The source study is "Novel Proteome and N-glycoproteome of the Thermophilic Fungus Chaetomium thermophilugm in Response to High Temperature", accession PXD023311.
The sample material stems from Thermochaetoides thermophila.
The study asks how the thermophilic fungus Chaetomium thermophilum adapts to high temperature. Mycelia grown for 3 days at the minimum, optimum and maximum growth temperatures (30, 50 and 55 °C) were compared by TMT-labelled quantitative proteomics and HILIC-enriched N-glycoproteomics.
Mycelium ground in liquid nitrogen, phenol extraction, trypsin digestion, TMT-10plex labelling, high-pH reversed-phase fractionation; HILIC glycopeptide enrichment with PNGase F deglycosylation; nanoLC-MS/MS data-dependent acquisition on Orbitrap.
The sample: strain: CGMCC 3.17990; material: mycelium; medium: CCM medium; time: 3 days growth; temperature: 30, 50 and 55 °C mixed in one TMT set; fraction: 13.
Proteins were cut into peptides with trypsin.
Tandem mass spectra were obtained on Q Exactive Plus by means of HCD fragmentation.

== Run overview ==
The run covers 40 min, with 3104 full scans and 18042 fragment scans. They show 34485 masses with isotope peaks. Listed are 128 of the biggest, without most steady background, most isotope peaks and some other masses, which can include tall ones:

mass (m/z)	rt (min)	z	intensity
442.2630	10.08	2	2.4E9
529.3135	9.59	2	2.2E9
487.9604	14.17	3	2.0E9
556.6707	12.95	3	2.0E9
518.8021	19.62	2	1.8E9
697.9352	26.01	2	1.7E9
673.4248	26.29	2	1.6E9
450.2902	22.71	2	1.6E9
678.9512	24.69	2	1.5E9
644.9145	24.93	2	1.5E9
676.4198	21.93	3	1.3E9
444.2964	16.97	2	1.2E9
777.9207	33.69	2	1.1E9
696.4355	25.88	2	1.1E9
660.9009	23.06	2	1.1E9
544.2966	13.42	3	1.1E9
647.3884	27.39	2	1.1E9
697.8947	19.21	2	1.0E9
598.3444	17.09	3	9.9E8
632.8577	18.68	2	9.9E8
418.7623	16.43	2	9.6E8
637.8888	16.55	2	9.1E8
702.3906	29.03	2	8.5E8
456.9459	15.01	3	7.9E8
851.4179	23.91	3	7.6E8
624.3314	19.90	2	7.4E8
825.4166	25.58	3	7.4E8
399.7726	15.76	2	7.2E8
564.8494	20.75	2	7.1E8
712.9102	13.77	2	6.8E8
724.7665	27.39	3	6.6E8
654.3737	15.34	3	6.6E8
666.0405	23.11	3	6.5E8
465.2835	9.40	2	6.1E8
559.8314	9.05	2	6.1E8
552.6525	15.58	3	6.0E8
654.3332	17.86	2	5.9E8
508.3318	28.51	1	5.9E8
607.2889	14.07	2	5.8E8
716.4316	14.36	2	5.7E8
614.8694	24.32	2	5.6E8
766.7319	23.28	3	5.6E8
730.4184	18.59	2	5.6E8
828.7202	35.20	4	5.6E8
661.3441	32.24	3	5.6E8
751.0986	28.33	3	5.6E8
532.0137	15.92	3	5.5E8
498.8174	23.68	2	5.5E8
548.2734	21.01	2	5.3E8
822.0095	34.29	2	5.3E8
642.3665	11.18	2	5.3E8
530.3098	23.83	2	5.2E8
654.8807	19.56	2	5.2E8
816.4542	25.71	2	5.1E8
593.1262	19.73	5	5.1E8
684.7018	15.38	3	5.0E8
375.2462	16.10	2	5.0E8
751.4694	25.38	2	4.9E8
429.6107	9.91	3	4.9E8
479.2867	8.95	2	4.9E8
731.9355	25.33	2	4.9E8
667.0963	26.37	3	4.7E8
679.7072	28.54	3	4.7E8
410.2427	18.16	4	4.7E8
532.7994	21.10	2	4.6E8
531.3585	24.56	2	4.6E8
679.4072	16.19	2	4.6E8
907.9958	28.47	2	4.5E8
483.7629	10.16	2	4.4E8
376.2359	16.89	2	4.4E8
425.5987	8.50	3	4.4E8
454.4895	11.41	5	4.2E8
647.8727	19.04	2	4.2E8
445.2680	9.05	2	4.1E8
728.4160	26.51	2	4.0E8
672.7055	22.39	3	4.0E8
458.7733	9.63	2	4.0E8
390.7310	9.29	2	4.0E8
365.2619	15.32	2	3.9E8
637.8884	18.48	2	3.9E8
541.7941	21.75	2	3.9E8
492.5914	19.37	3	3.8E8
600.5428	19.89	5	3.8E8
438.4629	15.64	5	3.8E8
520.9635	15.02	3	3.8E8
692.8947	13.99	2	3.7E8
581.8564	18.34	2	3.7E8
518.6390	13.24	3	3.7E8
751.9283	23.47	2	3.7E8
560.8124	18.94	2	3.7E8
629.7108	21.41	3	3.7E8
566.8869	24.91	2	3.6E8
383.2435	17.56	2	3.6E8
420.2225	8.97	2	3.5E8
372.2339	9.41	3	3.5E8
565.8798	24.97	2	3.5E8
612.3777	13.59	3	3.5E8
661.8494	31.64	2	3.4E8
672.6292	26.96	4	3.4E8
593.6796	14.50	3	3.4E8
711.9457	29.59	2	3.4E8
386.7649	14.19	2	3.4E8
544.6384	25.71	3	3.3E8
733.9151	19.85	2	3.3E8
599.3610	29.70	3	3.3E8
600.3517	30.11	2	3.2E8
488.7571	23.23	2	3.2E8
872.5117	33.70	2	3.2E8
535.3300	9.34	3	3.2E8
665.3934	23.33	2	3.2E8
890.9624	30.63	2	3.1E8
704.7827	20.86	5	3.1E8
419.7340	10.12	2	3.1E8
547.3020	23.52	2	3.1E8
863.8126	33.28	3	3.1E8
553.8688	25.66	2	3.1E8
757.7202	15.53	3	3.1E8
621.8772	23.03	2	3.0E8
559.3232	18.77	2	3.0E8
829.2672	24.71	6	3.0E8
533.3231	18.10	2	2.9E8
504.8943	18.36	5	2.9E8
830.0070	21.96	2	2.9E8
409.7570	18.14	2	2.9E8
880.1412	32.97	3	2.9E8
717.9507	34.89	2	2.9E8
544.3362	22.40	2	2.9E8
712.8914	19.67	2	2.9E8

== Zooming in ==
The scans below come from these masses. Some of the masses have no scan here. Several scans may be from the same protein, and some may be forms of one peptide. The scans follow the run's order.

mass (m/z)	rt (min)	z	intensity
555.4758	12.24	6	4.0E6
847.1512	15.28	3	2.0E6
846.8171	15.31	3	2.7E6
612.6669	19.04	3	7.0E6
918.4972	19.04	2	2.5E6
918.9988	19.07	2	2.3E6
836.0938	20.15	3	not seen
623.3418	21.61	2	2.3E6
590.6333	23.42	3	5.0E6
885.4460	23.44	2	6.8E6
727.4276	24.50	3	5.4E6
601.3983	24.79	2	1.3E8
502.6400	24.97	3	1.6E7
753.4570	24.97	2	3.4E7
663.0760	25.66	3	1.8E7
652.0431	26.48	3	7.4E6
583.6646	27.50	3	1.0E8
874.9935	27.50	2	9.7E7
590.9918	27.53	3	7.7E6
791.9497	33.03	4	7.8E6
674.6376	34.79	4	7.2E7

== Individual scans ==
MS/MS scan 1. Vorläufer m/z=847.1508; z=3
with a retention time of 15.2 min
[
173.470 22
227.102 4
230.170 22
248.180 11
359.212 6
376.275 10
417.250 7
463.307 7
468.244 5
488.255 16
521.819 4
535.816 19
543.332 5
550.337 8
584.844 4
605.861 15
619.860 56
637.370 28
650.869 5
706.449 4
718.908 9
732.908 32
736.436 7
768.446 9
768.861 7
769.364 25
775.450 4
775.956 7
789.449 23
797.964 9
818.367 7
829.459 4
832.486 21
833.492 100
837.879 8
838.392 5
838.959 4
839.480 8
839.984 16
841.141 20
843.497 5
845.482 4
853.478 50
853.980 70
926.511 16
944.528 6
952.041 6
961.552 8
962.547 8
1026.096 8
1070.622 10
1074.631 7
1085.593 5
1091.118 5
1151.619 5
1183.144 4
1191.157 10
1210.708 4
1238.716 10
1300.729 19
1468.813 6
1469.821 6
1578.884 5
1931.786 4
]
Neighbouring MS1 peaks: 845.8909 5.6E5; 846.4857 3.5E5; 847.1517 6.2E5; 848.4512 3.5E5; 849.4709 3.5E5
Possible identities:
1. (tmt)-EEPK(tmt)QPAPELQPVSSSK(tmt) at M+1 (0.99)
From: Putative pre-mRNA polyadenylation factor (CTHT_0031970, G0S4X1, Chaetomium thermophilum)
Fragment assignments: y1 +K(tmt) at 376.275, y2 +S at 463.307, y3 +S at 550.337, y4 +S at 637.370, y5 +V at 736.436, y6 +P at 833.492, y6++ at 417.250, y7 +Q at 961.552, y8 +L at 1074.631, y10 +PE at 1300.729, y10++ at 650.869, y12 +PA at 1468.813, y15++ +PK(tmt)Q at 1026.096, b1 +(tmt)-E at 359.212, b2 +E at 488.255, b5 +PK(tmt)Q at 1070.622, b5++ at 535.816, b7 +PA at 1238.716, b7++ at 619.860, b9++ +PE at 732.908, b10++ +L at 789.449, b11++ +Q at 853.478, y7-NH3 at 944.528, precursor-NH3+++ at 841.141, int EP at 227.102, int PELQ at 468.244, cleaved tag at 230.170, b11++ M+1 at 853.980, y12 M+1 at 1469.821

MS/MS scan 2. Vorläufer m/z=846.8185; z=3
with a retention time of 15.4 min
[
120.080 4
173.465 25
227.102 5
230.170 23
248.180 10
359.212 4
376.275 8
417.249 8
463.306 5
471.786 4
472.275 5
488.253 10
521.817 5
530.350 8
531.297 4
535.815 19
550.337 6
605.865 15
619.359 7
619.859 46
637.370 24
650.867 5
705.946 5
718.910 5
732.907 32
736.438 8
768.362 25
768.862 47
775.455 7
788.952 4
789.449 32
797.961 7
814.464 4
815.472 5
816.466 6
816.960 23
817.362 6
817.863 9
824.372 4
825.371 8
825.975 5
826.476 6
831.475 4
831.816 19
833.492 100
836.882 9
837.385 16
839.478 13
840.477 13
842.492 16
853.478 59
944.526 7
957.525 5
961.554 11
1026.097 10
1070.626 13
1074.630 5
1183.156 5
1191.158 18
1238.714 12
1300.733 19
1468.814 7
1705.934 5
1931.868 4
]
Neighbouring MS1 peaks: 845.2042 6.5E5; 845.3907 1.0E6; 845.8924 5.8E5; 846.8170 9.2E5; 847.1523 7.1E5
Possible identities:
1. (tmt)-EEPK(tmt)QPAPELQPVSSSK(tmt) (0.99)
From: Putative pre-mRNA polyadenylation factor (CTHT_0031970, G0S4X1, Chaetomium thermophilum)
Fragment assignments: y1 +K(tmt) at 376.275, y2 +S at 463.306, y3 +S at 550.337, y4 +S at 637.370, y5 +V at 736.438, y6 +P at 833.492, y6++ at 417.249, y7 +Q at 961.554, y8 +L at 1074.630, y10 +PE at 1300.733, y10++ at 650.867, y12 +PA at 1468.814, y15++ +PK(tmt)Q at 1026.097, b1 +(tmt)-E at 359.212, b2 +E at 488.253, b4++ +PK(tmt) at 471.786, b5 +Q at 1070.626, b5++ at 535.815, b7 +PA at 1238.714, b7++ at 619.859, b9++ +PE at 732.907, b10++ +L at 789.449, b11 +Q at 1705.934, b11++ at 853.478, y4-H2O at 619.359, y6-H2O at 815.472, y6-NH3 at 816.466, y7-NH3 at 944.526, y7-H2O++ at 472.275, int EP at 227.102, cleaved tag at 230.170

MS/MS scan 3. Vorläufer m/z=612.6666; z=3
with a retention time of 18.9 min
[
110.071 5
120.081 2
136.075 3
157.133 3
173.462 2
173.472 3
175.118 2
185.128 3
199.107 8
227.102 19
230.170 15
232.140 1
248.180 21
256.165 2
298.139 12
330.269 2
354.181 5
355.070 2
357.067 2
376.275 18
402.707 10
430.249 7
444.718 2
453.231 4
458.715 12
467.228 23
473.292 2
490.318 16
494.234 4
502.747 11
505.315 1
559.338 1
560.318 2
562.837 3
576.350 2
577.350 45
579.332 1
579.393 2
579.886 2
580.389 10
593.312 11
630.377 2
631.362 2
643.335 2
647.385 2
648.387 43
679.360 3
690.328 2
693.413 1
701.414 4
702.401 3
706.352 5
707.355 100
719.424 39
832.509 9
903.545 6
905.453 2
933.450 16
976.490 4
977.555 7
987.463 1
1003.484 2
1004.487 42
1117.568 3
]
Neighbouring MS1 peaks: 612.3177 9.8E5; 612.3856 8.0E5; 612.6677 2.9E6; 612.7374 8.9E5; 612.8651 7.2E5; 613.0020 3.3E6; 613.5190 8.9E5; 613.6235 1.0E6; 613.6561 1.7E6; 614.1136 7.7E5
Possible identities:
1. (tmt)-AEYNPEAIAASNK(tmt) (0.99)
From: Putative pre-mRNA polyadenylation factor (CTHT_0031970, G0S4X1, Chaetomium thermophilum)
Fragment assignments: y1 +K(tmt) at 376.275, y2 +N at 490.318, y3 +S at 577.350, y4 +A at 648.387, y5 +A at 719.424, y6 +I at 832.509, y7 +A at 903.545, b2 +(tmt)-AE at 430.249, b3 +Y at 593.312, b4 +N at 707.355, b6 +PE at 933.450, b7 +A at 1004.487, b8 +I at 1117.568, y2-NH3 at 473.292, y3-H2O at 559.338, y3-NH3 at 560.318, y4-H2O at 630.377, y4-NH3 at 631.362, y5-H2O at 701.414, y5-NH3 at 702.401, b4-NH3 at 690.328, b7-NH3 at 987.463, a4 at 679.360, a6 at 905.453, a7 at 976.490, int AI-CO at 157.133, int AI at 185.128, int PE-CO at 199.107, int PE at 227.102, int AIA at 256.165, int PEA at 298.139, Y immonium at 136.075, cleaved tag at 230.170

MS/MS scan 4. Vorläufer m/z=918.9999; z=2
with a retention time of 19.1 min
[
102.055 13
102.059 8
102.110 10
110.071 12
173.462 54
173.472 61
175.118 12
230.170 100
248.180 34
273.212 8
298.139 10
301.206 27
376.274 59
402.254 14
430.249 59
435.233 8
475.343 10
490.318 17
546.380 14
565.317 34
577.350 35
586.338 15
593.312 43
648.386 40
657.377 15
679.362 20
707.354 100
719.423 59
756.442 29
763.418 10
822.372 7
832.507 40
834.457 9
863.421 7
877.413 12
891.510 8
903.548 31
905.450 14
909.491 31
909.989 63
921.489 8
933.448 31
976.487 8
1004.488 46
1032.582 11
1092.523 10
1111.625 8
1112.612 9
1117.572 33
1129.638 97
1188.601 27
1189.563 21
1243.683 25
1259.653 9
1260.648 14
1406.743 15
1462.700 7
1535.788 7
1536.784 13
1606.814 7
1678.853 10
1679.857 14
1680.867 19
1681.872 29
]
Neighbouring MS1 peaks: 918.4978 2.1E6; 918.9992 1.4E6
Possible identities:
1. (tmt)-AEYNPEAIAASNK(tmt) at M+1 (0.99)
From: Putative pre-mRNA polyadenylation factor (CTHT_0031970, G0S4X1, Chaetomium thermophilum)
Fragment assignments: y1 +K(tmt) at 376.274, y2 +N at 490.318, y3 +S at 577.350, y4 +A at 648.386, y5 +A at 719.423, y6 +I at 832.507, y7 +A at 903.548, y8 +E at 1032.582, y9 +P at 1129.638, y10 +N at 1243.683, y11 +Y at 1406.743, y12 +E at 1535.788, b1 +(tmt)-A at 301.206, b2 +E at 430.249, b3 +Y at 593.312, b4 +N at 707.354, b6 +PE at 933.448, b7 +A at 1004.488, b8 +I at 1117.572, b9 +A at 1188.601, b10 +A at 1259.653, y9-H2O at 1111.625, y9-NH3 at 1112.612, a1 at 273.212, a2 at 402.254, a4 at 679.362, a6 at 905.450, a7 at 976.487, precursor-H2O++ at 909.491, precursor-NH3++ at 909.989, int PEA at 298.139, E immonium at 102.055, cleaved tag at 230.170, b10 M+1 at 1260.648, y12 M+1 at 1536.784

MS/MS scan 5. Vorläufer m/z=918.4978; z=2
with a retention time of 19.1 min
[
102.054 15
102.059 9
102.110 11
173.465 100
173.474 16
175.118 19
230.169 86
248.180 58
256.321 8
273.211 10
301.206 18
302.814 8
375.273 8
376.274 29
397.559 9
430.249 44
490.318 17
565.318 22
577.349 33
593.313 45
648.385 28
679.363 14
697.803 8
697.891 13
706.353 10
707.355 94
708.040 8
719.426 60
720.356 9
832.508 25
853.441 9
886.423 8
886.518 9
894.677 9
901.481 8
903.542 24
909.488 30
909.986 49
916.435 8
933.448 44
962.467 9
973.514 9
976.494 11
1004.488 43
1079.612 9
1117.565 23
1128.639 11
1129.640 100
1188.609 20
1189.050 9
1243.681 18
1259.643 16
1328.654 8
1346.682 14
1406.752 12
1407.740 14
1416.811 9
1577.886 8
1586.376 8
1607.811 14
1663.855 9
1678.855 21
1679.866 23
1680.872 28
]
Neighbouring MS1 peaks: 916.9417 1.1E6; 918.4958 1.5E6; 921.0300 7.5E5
The same neutral mass as scan 3, at another charge and at about the same time. Shared peaks include scan 3's b8, y1, y2, y3, y4, y5, y6 and y7.
Possible identities:
1. (tmt)-AEYNPEAIAASNK(tmt) (0.99)
From: Putative pre-mRNA polyadenylation factor (CTHT_0031970, G0S4X1, Chaetomium thermophilum)
Fragment assignments: y1 +K(tmt) at 376.274, y2 +N at 490.318, y3 +S at 577.349, y4 +A at 648.385, y5 +A at 719.426, y6 +I at 832.508, y7 +A at 903.542, y9 +PE at 1129.640, y9++ at 565.318, y10 +N at 1243.681, y11 +Y at 1406.752, b1 +(tmt)-A at 301.206, b2 +E at 430.249, b3 +Y at 593.313, b4 +N at 707.355, b6 +PE at 933.448, b7 +A at 1004.488, b8 +I at 1117.565, b9 +A at 1188.609, b10 +A at 1259.643, b11 +S at 1346.682, y7-NH3 at 886.518, b11-H2O at 1328.654, a1 at 273.211, a4 at 679.363, a7 at 976.494, precursor-H2O++ at 909.488, precursor-NH3++ at 909.986, E immonium at 102.054, cleaved tag at 230.169

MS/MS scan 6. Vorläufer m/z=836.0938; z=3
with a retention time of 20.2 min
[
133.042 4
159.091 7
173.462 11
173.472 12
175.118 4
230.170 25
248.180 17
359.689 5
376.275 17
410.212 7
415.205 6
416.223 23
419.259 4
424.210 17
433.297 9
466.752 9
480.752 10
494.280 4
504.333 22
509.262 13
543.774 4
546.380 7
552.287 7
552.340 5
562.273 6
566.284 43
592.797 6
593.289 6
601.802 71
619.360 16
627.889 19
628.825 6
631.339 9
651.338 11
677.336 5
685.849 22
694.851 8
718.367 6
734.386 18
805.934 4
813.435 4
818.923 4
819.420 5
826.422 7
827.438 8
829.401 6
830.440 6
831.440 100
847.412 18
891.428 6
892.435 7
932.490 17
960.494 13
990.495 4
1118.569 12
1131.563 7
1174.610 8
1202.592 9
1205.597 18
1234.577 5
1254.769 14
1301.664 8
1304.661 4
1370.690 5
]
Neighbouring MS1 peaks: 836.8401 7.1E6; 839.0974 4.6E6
Possible identities:
1. (tmt)-TYHSEIGNAVSWTPN(deam)DQK(tmt) (0.99)
From: Methyltransferase-like protein (CTHT_0072220, G0SFV0, Chaetomium thermophilum)
Fragment assignments: y1 +K(tmt) at 376.275, y2 +Q at 504.333, y3 +D at 619.360, y4 +N(deam) at 734.386, y5 +P at 831.440, y5++ at 416.223, y6 +T at 932.490, y7 +W at 1118.569, y8 +S at 1205.597, y9 +V at 1304.661, b2 +(tmt)-TY at 494.280, b3 +H at 631.339, b4 +S at 718.367, b4++ at 359.689, b5 +E at 847.412, b5++ at 424.210, b6 +I at 960.494, b6++ at 480.752, b7++ +G at 509.262, b8 +N at 1131.563, b8++ at 566.284, b9 +A at 1202.592, b9++ at 601.802, b10 +V at 1301.664, b10++ at 651.338, b11++ +S at 694.851, y5-H2O at 813.435, b5-H2O at 829.401, b5-H2O++ at 415.205, b9-H2O++ at 592.797, b9-NH3++ at 593.289, b11-H2O at 1370.690, b11-H2O++ at 685.849, a5 at 819.420, a9 at 1174.610, W immonium at 159.091, cleaved tag at 230.170

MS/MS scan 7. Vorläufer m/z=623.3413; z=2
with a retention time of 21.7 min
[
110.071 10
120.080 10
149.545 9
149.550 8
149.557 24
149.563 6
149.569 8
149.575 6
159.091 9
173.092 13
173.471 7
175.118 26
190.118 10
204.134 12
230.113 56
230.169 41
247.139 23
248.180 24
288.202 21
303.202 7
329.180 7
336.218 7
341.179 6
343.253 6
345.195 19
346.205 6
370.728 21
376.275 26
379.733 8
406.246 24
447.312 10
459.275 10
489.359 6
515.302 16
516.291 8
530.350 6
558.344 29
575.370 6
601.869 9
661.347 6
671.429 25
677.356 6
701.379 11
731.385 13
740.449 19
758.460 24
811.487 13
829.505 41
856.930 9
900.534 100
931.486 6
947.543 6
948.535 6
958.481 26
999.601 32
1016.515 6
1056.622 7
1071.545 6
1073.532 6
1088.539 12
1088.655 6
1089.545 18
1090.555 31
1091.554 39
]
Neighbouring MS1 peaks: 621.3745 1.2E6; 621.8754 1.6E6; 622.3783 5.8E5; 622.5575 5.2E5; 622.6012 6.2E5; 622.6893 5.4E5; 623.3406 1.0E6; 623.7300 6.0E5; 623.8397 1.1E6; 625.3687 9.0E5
Possible identities:
1. (tmt)-GVEWQELR (0.50)
From: xanthine dehydrogenase (CTHT_0001520, G0RZ31, Chaetomium thermophilum), if the peptide is right
Fragment assignments: y1 +R at 175.118, y2 +L at 288.202, y5 +WQE at 731.385, b3 +(tmt)-GVE at 515.302, b4 +W at 701.379, b6 +QE at 958.481, W immonium at 159.091, cleaved tag at 230.169

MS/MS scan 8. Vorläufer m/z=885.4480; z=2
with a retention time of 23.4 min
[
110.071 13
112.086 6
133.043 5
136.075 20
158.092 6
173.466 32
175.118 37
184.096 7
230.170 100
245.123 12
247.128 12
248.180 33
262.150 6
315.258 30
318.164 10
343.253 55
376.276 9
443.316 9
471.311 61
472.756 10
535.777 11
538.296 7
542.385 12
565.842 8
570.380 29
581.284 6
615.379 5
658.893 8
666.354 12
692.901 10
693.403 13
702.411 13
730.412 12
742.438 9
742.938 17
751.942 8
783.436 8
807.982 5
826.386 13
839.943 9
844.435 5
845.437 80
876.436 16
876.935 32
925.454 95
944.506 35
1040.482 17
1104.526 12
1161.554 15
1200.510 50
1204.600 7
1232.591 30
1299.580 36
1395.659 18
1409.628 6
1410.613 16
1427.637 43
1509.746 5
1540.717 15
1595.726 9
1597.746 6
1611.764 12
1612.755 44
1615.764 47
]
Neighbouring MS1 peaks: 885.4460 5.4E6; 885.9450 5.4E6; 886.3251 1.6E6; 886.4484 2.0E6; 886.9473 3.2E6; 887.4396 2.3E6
Possible identities:
1. (tmt)-LQVC(cam)DVC(cam)GAYLSR (0.99)
From: Uncharacterized protein (CTHT_0064370, G0SEN4, Chaetomium thermophilum)
Fragment assignments: y1 +R at 175.118, y2 +S at 262.150, y4 +YL at 538.296, y6 +GA at 666.354, y7 +C(cam) at 826.386, y8 +V at 925.454, y9 +D at 1040.482, y10 +C(cam) at 1200.510, y11 +V at 1299.580, y12 +Q at 1427.637, b1 +(tmt)-L at 343.253, b2 +Q at 471.311, b3 +V at 570.380, b4 +C(cam) at 730.412, b5 +D at 845.437, b6 +V at 944.506, b7 +C(cam) at 1104.526, b8 +G at 1161.554, b9 +A at 1232.591, b10 +Y at 1395.659, y1-NH3 at 158.092, y2-NH3 at 245.123, y12-H2O at 1409.628, y12-NH3 at 1410.613, a1 at 315.258, a2 at 443.316, a3 at 542.385, a4 at 702.411, a9 at 1204.600, precursor-H2O++ at 876.436, precursor-NH3++ at 876.935, R-NH3 immonium at 112.086, C(cam) immonium at 133.043, Y immonium at 136.075, cleaved tag at 230.170

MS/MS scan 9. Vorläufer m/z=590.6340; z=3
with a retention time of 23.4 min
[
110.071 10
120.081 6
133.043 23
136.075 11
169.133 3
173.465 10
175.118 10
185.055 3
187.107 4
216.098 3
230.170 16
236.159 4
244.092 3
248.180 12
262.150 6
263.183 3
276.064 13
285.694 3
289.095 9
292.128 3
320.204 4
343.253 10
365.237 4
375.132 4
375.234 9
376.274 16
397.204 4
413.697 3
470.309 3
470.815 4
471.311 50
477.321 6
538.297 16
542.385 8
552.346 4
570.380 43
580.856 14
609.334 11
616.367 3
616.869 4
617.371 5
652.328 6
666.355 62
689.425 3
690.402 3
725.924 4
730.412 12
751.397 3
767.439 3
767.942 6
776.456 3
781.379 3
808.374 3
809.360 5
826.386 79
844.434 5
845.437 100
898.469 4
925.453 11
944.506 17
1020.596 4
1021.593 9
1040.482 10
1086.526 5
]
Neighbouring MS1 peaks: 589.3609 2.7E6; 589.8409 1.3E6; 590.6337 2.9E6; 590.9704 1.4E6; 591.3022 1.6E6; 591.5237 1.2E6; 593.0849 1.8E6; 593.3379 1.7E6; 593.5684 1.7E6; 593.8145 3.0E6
Same neutral mass as scan 8, at another charge and at about the same time. Shared peaks include that scan's b6, y1, y2, y4, y6, y7, y8 and y9.
Possible identities:
1. (tmt)-LQVC(cam)DVC(cam)GAYLSR (0.99)
From: Uncharacterized protein (CTHT_0064370, G0SEN4, Chaetomium thermophilum)
Fragment assignments: y1 +R at 175.118, y2 +S at 262.150, y3 +L at 375.234, y4 +Y at 538.297, y5 +A at 609.334, y6 +G at 666.355, y7 +C(cam) at 826.386, y7++ at 413.697, y8 +V at 925.453, y9 +D at 1040.482, b1 +(tmt)-L at 343.253, b2 +Q at 471.311, b3 +V at 570.380, b4 +C(cam) at 730.412, b5 +D at 845.437, b6 +V at 944.506, y7-H2O at 808.374, y7-NH3 at 809.360, b7-H2O at 1086.526, a3 at 542.385, int C(cam)D at 276.064, int C(cam)GA at 289.095, int GAY at 292.128, int VC(cam)D at 375.132, C(cam) immonium at 133.043, Y immonium at 136.075, cleaved tag at 230.170

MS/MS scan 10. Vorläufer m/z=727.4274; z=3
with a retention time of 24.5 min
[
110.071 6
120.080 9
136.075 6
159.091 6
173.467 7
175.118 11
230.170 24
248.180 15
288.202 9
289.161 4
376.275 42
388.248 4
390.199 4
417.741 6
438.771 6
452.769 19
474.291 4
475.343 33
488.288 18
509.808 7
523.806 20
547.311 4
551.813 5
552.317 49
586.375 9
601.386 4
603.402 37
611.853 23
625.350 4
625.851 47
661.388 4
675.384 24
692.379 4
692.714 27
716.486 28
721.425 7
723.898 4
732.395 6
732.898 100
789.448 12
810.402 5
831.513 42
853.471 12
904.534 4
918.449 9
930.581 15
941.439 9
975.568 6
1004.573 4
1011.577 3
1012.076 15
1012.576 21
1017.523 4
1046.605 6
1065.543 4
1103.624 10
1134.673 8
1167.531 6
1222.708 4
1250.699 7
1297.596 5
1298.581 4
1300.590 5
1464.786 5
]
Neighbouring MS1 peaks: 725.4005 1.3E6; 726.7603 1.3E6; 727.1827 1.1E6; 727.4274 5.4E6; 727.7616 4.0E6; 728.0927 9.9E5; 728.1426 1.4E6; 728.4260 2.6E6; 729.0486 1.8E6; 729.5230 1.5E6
Possible identities:
1. (tmt)-K(tmt)GMEAAGFVDIQVK(tmt) (0.99)
From: Methyltransferase-like protein (CTHT_0072220, G0SFV0, Chaetomium thermophilum)
Fragment assignments: y1 +K(tmt) at 376.275, y2 +V at 475.343, y3 +Q at 603.402, y4 +I at 716.486, y5 +D at 831.513, y6 +V at 930.581, y8 +GF at 1134.673, b3++ +(tmt)-K(tmt)GM at 388.248, b4 +E at 904.534, b4++ at 452.769, b5 +A at 975.568, b5++ at 488.288, b6 +A at 1046.605, b6++ at 523.806, b7 +G at 1103.624, b7++ at 552.317, b8 +F at 1250.699, b8++ at 625.851, b9++ +V at 675.384, b10 +D at 1464.786, b10++ at 732.898, b12++ +IQ at 853.471, y3-NH3 at 586.375, b10-H2O++ at 723.898, a8 at 1222.708, precursor-H2O+++ at 721.425, F immonium at 120.080, cleaved tag at 230.170

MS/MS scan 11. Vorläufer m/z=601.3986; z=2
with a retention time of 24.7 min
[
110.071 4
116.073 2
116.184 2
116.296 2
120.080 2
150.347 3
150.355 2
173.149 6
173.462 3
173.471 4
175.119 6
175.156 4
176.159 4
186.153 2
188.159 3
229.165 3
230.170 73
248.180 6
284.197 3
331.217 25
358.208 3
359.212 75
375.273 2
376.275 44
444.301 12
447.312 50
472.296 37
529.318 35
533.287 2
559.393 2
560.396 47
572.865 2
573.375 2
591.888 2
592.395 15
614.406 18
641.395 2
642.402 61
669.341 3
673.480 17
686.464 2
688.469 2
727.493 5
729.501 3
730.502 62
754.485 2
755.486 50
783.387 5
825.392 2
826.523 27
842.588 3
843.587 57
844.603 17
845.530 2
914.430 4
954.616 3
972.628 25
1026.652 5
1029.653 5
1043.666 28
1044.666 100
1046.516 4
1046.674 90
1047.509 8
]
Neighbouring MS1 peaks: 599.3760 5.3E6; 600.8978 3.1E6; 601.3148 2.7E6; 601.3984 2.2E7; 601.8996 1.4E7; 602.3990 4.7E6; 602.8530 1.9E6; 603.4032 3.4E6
Possible identities:
1. (tmt)-ELGLLAK(tmt) (0.99)
From: Methyltransferase-like protein (CTHT_0072220, G0SFV0, Chaetomium thermophilum)
Fragment assignments: y1 +K(tmt) at 376.275, y2 +A at 447.312, y3 +L at 560.396, y4 +L at 673.480, y5 +G at 730.502, y6 +L at 843.587, b1 +(tmt)-E at 359.212, b2 +L at 472.296, b3 +G at 529.318, b4 +L at 642.402, b5 +L at 755.486, b6 +A at 826.523, a1 at 331.217, a2 at 444.301, a4 at 614.406, a5 at 727.493, precursor-H2O++ at 592.395, int LGL at 284.197, cleaved tag at 230.170
Probable co-eluting peptide: (tmt)-FYENMLR (2+), giving y1 at 175.119, y4 at 533.287, b3 at 669.341, b4 at 783.387, y6 at 825.392, b5 at 914.430

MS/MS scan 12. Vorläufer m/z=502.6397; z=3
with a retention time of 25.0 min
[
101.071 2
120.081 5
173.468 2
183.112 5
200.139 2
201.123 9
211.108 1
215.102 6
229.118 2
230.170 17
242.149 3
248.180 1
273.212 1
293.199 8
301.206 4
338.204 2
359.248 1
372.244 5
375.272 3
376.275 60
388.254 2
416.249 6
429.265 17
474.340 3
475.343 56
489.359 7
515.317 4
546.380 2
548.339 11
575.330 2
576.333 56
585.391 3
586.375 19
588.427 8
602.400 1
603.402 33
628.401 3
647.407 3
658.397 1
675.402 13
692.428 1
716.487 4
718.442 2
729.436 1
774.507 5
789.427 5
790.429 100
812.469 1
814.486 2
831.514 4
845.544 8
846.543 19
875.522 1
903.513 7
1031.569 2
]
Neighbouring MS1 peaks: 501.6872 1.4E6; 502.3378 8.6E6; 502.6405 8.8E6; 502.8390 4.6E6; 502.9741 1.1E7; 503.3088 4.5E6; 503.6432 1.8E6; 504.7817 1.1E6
Relative to scan 10, this peptide measures about 674.36 Da lighter. Recurring here: scan 10's y1, y2, y3, y4 and y5. Shifted by that mass: that scan's b5 to 301.206 (b1 here), b6 to 372.244 (b2 here), b7 to 429.265 (b3 here), b8 to 576.333 (b4 here), b10 to 790.429 (b6 here).
Possible identities:
1. (tmt)-AAGFVDIQVK(tmt) (0.99)
From: Methyltransferase-like protein (CTHT_0072220, G0SFV0, Chaetomium thermophilum)
Fragment assignments: y1 +K(tmt) at 376.275, y2 +V at 475.343, y3 +Q at 603.402, y4 +I at 716.487, y5 +D at 831.514, b1 +(tmt)-A at 301.206, b2 +A at 372.244, b3 +G at 429.265, b4 +F at 576.333, b5 +V at 675.402, b6 +D at 790.429, b7 +I at 903.513, b8 +Q at 1031.569, y1-NH3 at 359.248, y3-H2O at 585.391, y3-NH3 at 586.375, y5-NH3 at 814.486, a1 at 273.212, a4 at 548.339, a5 at 647.407, a7 at 875.522, int DI-CO at 201.123, int VD at 215.102, int DI at 229.118, int IQ at 242.149, Q immonium at 101.071, F immonium at 120.081, cleaved tag at 230.170

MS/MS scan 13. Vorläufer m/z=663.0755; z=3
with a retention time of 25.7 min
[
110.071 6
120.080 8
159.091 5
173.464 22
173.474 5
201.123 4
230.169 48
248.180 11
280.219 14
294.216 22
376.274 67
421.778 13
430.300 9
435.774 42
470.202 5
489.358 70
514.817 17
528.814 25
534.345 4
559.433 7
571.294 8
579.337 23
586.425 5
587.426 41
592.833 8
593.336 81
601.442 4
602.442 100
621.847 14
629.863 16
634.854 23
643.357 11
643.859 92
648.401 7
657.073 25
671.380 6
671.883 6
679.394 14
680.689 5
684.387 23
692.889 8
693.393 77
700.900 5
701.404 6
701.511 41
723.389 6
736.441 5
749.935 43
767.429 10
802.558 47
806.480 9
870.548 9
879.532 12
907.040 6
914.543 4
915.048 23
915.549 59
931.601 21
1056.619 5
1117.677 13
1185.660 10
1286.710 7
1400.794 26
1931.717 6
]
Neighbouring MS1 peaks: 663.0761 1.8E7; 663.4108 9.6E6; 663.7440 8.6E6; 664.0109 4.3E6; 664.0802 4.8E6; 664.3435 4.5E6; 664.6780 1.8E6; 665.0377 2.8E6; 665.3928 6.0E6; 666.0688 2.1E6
Possible identities:
1. (tmt)-K(tmt)PGEWETVLIK(tmt) (0.99)
From: Putative complex I protein (CTHT_0011940, G0S110, Chaetomium thermophilum)
Fragment assignments: y1 +K(tmt) at 376.274, y2 +I at 489.358, y3 +L at 602.442, y4 +V at 701.511, y5 +T at 802.558, y6 +E at 931.601, y7 +W at 1117.677, y10 +PGE at 1400.794, y10++ at 700.900, b1 +(tmt)-K(tmt) at 587.426, b1++ at 294.216, b4 +PGE at 870.548, b4++ at 435.774, b5 +W at 1056.619, b5++ at 528.814, b6 +E at 1185.660, b6++ at 593.336, b7 +T at 1286.710, b7++ at 643.859, b8++ +V at 693.393, b9++ +L at 749.935, b10++ +I at 806.480, b7-H2O++ at 634.854, b8-H2O++ at 684.387, a1 at 559.433, precursor-H2O+++ at 657.073, int TV at 201.123, int PGEW at 470.202, W immonium at 159.091, cleaved tag at 230.169, y10++ M+1 at 701.404

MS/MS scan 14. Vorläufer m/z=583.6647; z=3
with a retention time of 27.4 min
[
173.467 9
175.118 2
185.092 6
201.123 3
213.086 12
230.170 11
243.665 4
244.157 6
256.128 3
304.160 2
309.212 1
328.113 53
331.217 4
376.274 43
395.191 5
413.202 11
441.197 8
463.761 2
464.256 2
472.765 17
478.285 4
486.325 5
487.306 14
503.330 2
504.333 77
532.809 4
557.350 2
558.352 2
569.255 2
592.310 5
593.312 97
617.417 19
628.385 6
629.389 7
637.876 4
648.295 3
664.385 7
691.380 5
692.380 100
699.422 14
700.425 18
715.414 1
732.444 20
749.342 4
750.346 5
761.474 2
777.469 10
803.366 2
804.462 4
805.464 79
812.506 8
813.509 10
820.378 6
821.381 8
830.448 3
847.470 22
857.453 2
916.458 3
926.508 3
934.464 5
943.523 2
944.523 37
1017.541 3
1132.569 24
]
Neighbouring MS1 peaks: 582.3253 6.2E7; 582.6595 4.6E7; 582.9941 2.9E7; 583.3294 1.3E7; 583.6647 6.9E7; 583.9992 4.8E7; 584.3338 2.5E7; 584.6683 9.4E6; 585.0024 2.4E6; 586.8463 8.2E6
Possible identities:
1. (tmt)-TFDVLPDDIQK(tmt) (0.99)
From: Methyltransferase-like protein (CTHT_0072220, G0SFV0, Chaetomium thermophilum)
Fragment assignments: y1 +K(tmt) at 376.274, y2 +Q at 504.333, y3 +I at 617.417, y3++ at 309.212, y4 +D at 732.444, y5 +D at 847.470, y6 +P at 944.523, y6++ at 472.765, b1 +(tmt)-T at 331.217, b2 +F at 478.285, b3 +D at 593.312, b4 +V at 692.380, b5 +L at 805.464, b7 +PD at 1017.541, b8 +D at 1132.569, y2-H2O at 486.325, y2-NH3 at 487.306, y2-NH3++ at 244.157, y4-NH3 at 715.414, y5-NH3 at 830.448, y6-H2O at 926.508, y6-H2O++ at 463.761, y6-NH3++ at 464.256, a4 at 664.385, a5 at 777.469, int PD-CO at 185.092, int PD at 213.086, int PDD at 328.113, int LPDD at 441.197, int PDDIQ at 569.255, cleaved tag at 230.170
Probable co-eluting peptide: (tmt)-VVEAAILATSQEER (3+), giving y1 at 175.118, y2 at 304.160, b3 at 557.350, b4 at 628.385, y5 at 648.295, b5 at 699.422, y6 at 749.342, b6 at 812.506, y7 at 820.378

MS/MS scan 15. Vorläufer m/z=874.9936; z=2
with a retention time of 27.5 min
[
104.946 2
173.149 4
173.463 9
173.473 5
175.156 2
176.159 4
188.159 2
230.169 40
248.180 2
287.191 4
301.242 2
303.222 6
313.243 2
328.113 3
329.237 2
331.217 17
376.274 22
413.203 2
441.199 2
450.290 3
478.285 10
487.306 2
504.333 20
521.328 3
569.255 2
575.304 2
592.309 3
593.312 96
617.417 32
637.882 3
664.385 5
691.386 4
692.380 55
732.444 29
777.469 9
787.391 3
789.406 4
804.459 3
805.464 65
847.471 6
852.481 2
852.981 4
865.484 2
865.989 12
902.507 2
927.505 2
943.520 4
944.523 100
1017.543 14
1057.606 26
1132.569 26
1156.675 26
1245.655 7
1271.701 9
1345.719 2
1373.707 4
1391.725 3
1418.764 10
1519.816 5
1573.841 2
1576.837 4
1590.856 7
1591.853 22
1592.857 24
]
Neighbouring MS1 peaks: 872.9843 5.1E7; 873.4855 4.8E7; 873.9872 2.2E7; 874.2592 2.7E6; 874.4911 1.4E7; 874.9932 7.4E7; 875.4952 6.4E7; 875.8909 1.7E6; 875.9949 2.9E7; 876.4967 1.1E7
Same neutral mass as scan 14, at another charge and at about the same time. The peaks in common include scan 14's b7, b8, y1, y2, y3, y4, y5 and y6.
Possible identities:
1. (tmt)-TFDVLPDDIQK(tmt) (0.99)
From: Methyltransferase-like protein (CTHT_0072220, G0SFV0, Chaetomium thermophilum)
Fragment assignments: y1 +K(tmt) at 376.274, y2 +Q at 504.333, y3 +I at 617.417, y4 +D at 732.444, y5 +D at 847.471, y6 +P at 944.523, y7 +L at 1057.606, y8 +V at 1156.675, y9 +D at 1271.701, y10 +F at 1418.764, b1 +(tmt)-T at 331.217, b2 +F at 478.285, b3 +D at 593.312, b4 +V at 692.380, b5 +L at 805.464, b7 +PD at 1017.543, b8 +D at 1132.569, b9 +I at 1245.655, b10 +Q at 1373.707, y2-NH3 at 487.306, y6-NH3 at 927.505, b3-H2O at 575.304, a1 at 303.222, a2 at 450.290, a4 at 664.385, a5 at 777.469, a10 at 1345.719, precursor-H2O++ at 865.989, int PDD at 328.113, int LPDD at 441.199, int PDDIQ at 569.255, cleaved tag at 230.169

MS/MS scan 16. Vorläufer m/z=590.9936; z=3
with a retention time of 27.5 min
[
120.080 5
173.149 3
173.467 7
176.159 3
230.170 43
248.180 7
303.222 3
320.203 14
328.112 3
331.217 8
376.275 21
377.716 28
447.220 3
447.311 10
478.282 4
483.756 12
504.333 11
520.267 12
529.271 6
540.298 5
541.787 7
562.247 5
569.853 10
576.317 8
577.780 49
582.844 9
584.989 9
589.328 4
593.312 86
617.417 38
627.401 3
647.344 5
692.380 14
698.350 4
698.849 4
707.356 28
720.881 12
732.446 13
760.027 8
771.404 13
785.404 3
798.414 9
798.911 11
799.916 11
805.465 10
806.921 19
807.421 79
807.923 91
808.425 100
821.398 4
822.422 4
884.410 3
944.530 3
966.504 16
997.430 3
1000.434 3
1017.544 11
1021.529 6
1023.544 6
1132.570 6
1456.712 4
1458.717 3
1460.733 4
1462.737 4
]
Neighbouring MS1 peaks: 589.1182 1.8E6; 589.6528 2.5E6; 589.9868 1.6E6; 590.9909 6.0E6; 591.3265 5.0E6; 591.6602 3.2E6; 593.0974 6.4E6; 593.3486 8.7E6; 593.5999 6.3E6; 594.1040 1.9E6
Compared with scan 15, the neutral mass is about 21.99 Da heavier. Shared peaks include scan 15's b2, b3, b4, b5, b7, y1, y2 and y3. Shifted by that mass: scan 15's y6 to 966.504.
Possible identities:
1. (tmt)-TFDVLPDDIQK(tmt) and a sodium ion in place of a proton (+21.982 Da), position not fixed by the fragments (0.90)
From: Methyltransferase-like protein (CTHT_0072220, G0SFV0, Chaetomium thermophilum)
Fragment assignments: y1 +K(tmt) at 376.275, y2 +Q at 504.333, y3 +I at 617.417, y4++ +D(na) at 377.716, y6 +PD at 966.504, y6++ at 483.756, y7++ +L at 540.298, y9++ +DV at 647.344, y10++ +F at 720.881, b1 +(tmt)-T at 331.217, b2 +F at 478.282, b3 +D at 593.312, b4 +V at 692.380, b5 +L at 805.465, b7 +PD at 1017.544, a1 at 303.222, precursor-H2O+++ at 584.989, F immonium at 120.080, cleaved tag at 230.170

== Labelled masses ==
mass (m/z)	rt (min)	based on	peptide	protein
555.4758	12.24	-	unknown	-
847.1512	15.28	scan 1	(tmt)-EEPK(tmt)QPAPELQPVSSSK(tmt) at M+1	Putative pre-mRNA polyadenylation factor (G0S4X1)
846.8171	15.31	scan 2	(tmt)-EEPK(tmt)QPAPELQPVSSSK(tmt)	Putative pre-mRNA polyadenylation factor (G0S4X1)
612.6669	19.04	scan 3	(tmt)-AEYNPEAIAASNK(tmt)	Putative pre-mRNA polyadenylation factor (G0S4X1)
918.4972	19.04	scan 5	(tmt)-AEYNPEAIAASNK(tmt)	Putative pre-mRNA polyadenylation factor (G0S4X1)
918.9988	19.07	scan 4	(tmt)-AEYNPEAIAASNK(tmt) at M+1	Putative pre-mRNA polyadenylation factor (G0S4X1)
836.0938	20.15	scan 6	(tmt)-TYHSEIGNAVSWTPN(deam)DQK(tmt)	Methyltransferase-like protein (G0SFV0)
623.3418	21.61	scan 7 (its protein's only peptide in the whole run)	(tmt)-GVEWQELR (uncertain)	xanthine dehydrogenase (G0RZ31), if the peptide is right (rests on one peptide)
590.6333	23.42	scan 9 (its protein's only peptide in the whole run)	(tmt)-LQVC(cam)DVC(cam)GAYLSR	Uncharacterized protein (G0SEN4) (rests on one peptide)
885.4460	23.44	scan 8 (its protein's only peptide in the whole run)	(tmt)-LQVC(cam)DVC(cam)GAYLSR	Uncharacterized protein (G0SEN4) (rests on one peptide)
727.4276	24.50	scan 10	(tmt)-K(tmt)GMEAAGFVDIQVK(tmt)	Methyltransferase-like protein (G0SFV0)
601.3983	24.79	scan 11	(tmt)-ELGLLAK(tmt)	Methyltransferase-like protein (G0SFV0)
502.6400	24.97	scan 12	(tmt)-AAGFVDIQVK(tmt)	Methyltransferase-like protein (G0SFV0)
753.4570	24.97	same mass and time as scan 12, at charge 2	(tmt)-AAGFVDIQVK(tmt)	Methyltransferase-like protein (G0SFV0)
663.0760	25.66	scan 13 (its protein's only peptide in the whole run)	(tmt)-K(tmt)PGEWETVLIK(tmt)	Putative complex I protein (G0S110) (rests on one peptide)
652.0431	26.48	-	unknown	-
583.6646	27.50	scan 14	(tmt)-TFDVLPDDIQK(tmt)	Methyltransferase-like protein (G0SFV0)
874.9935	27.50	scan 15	(tmt)-TFDVLPDDIQK(tmt)	Methyltransferase-like protein (G0SFV0)
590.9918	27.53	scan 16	(tmt)-TFDVLPDDIQK(tmt) with a sodium ion in place of a proton (+21.982 Da) (unlocalised)	Methyltransferase-like protein (G0SFV0)
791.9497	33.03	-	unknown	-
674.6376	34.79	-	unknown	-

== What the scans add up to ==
- Scans 1, 2, 3, 4 and 5: 2 peptides of Putative pre-mRNA polyadenylation factor (CTHT_0031970, G0S4X1, Chaetomium thermophilum). These scans cover residues 111-127 and 191-203 of its 336 residues.
- Scans 6, 10, 11, 12, 14, 15 and 16: 5 peptides of Methyltransferase-like protein (CTHT_0072220, G0SFV0, Chaetomium thermophilum). These scans cover residues 68-85, 247-271 and 288-294 of its 353 residues.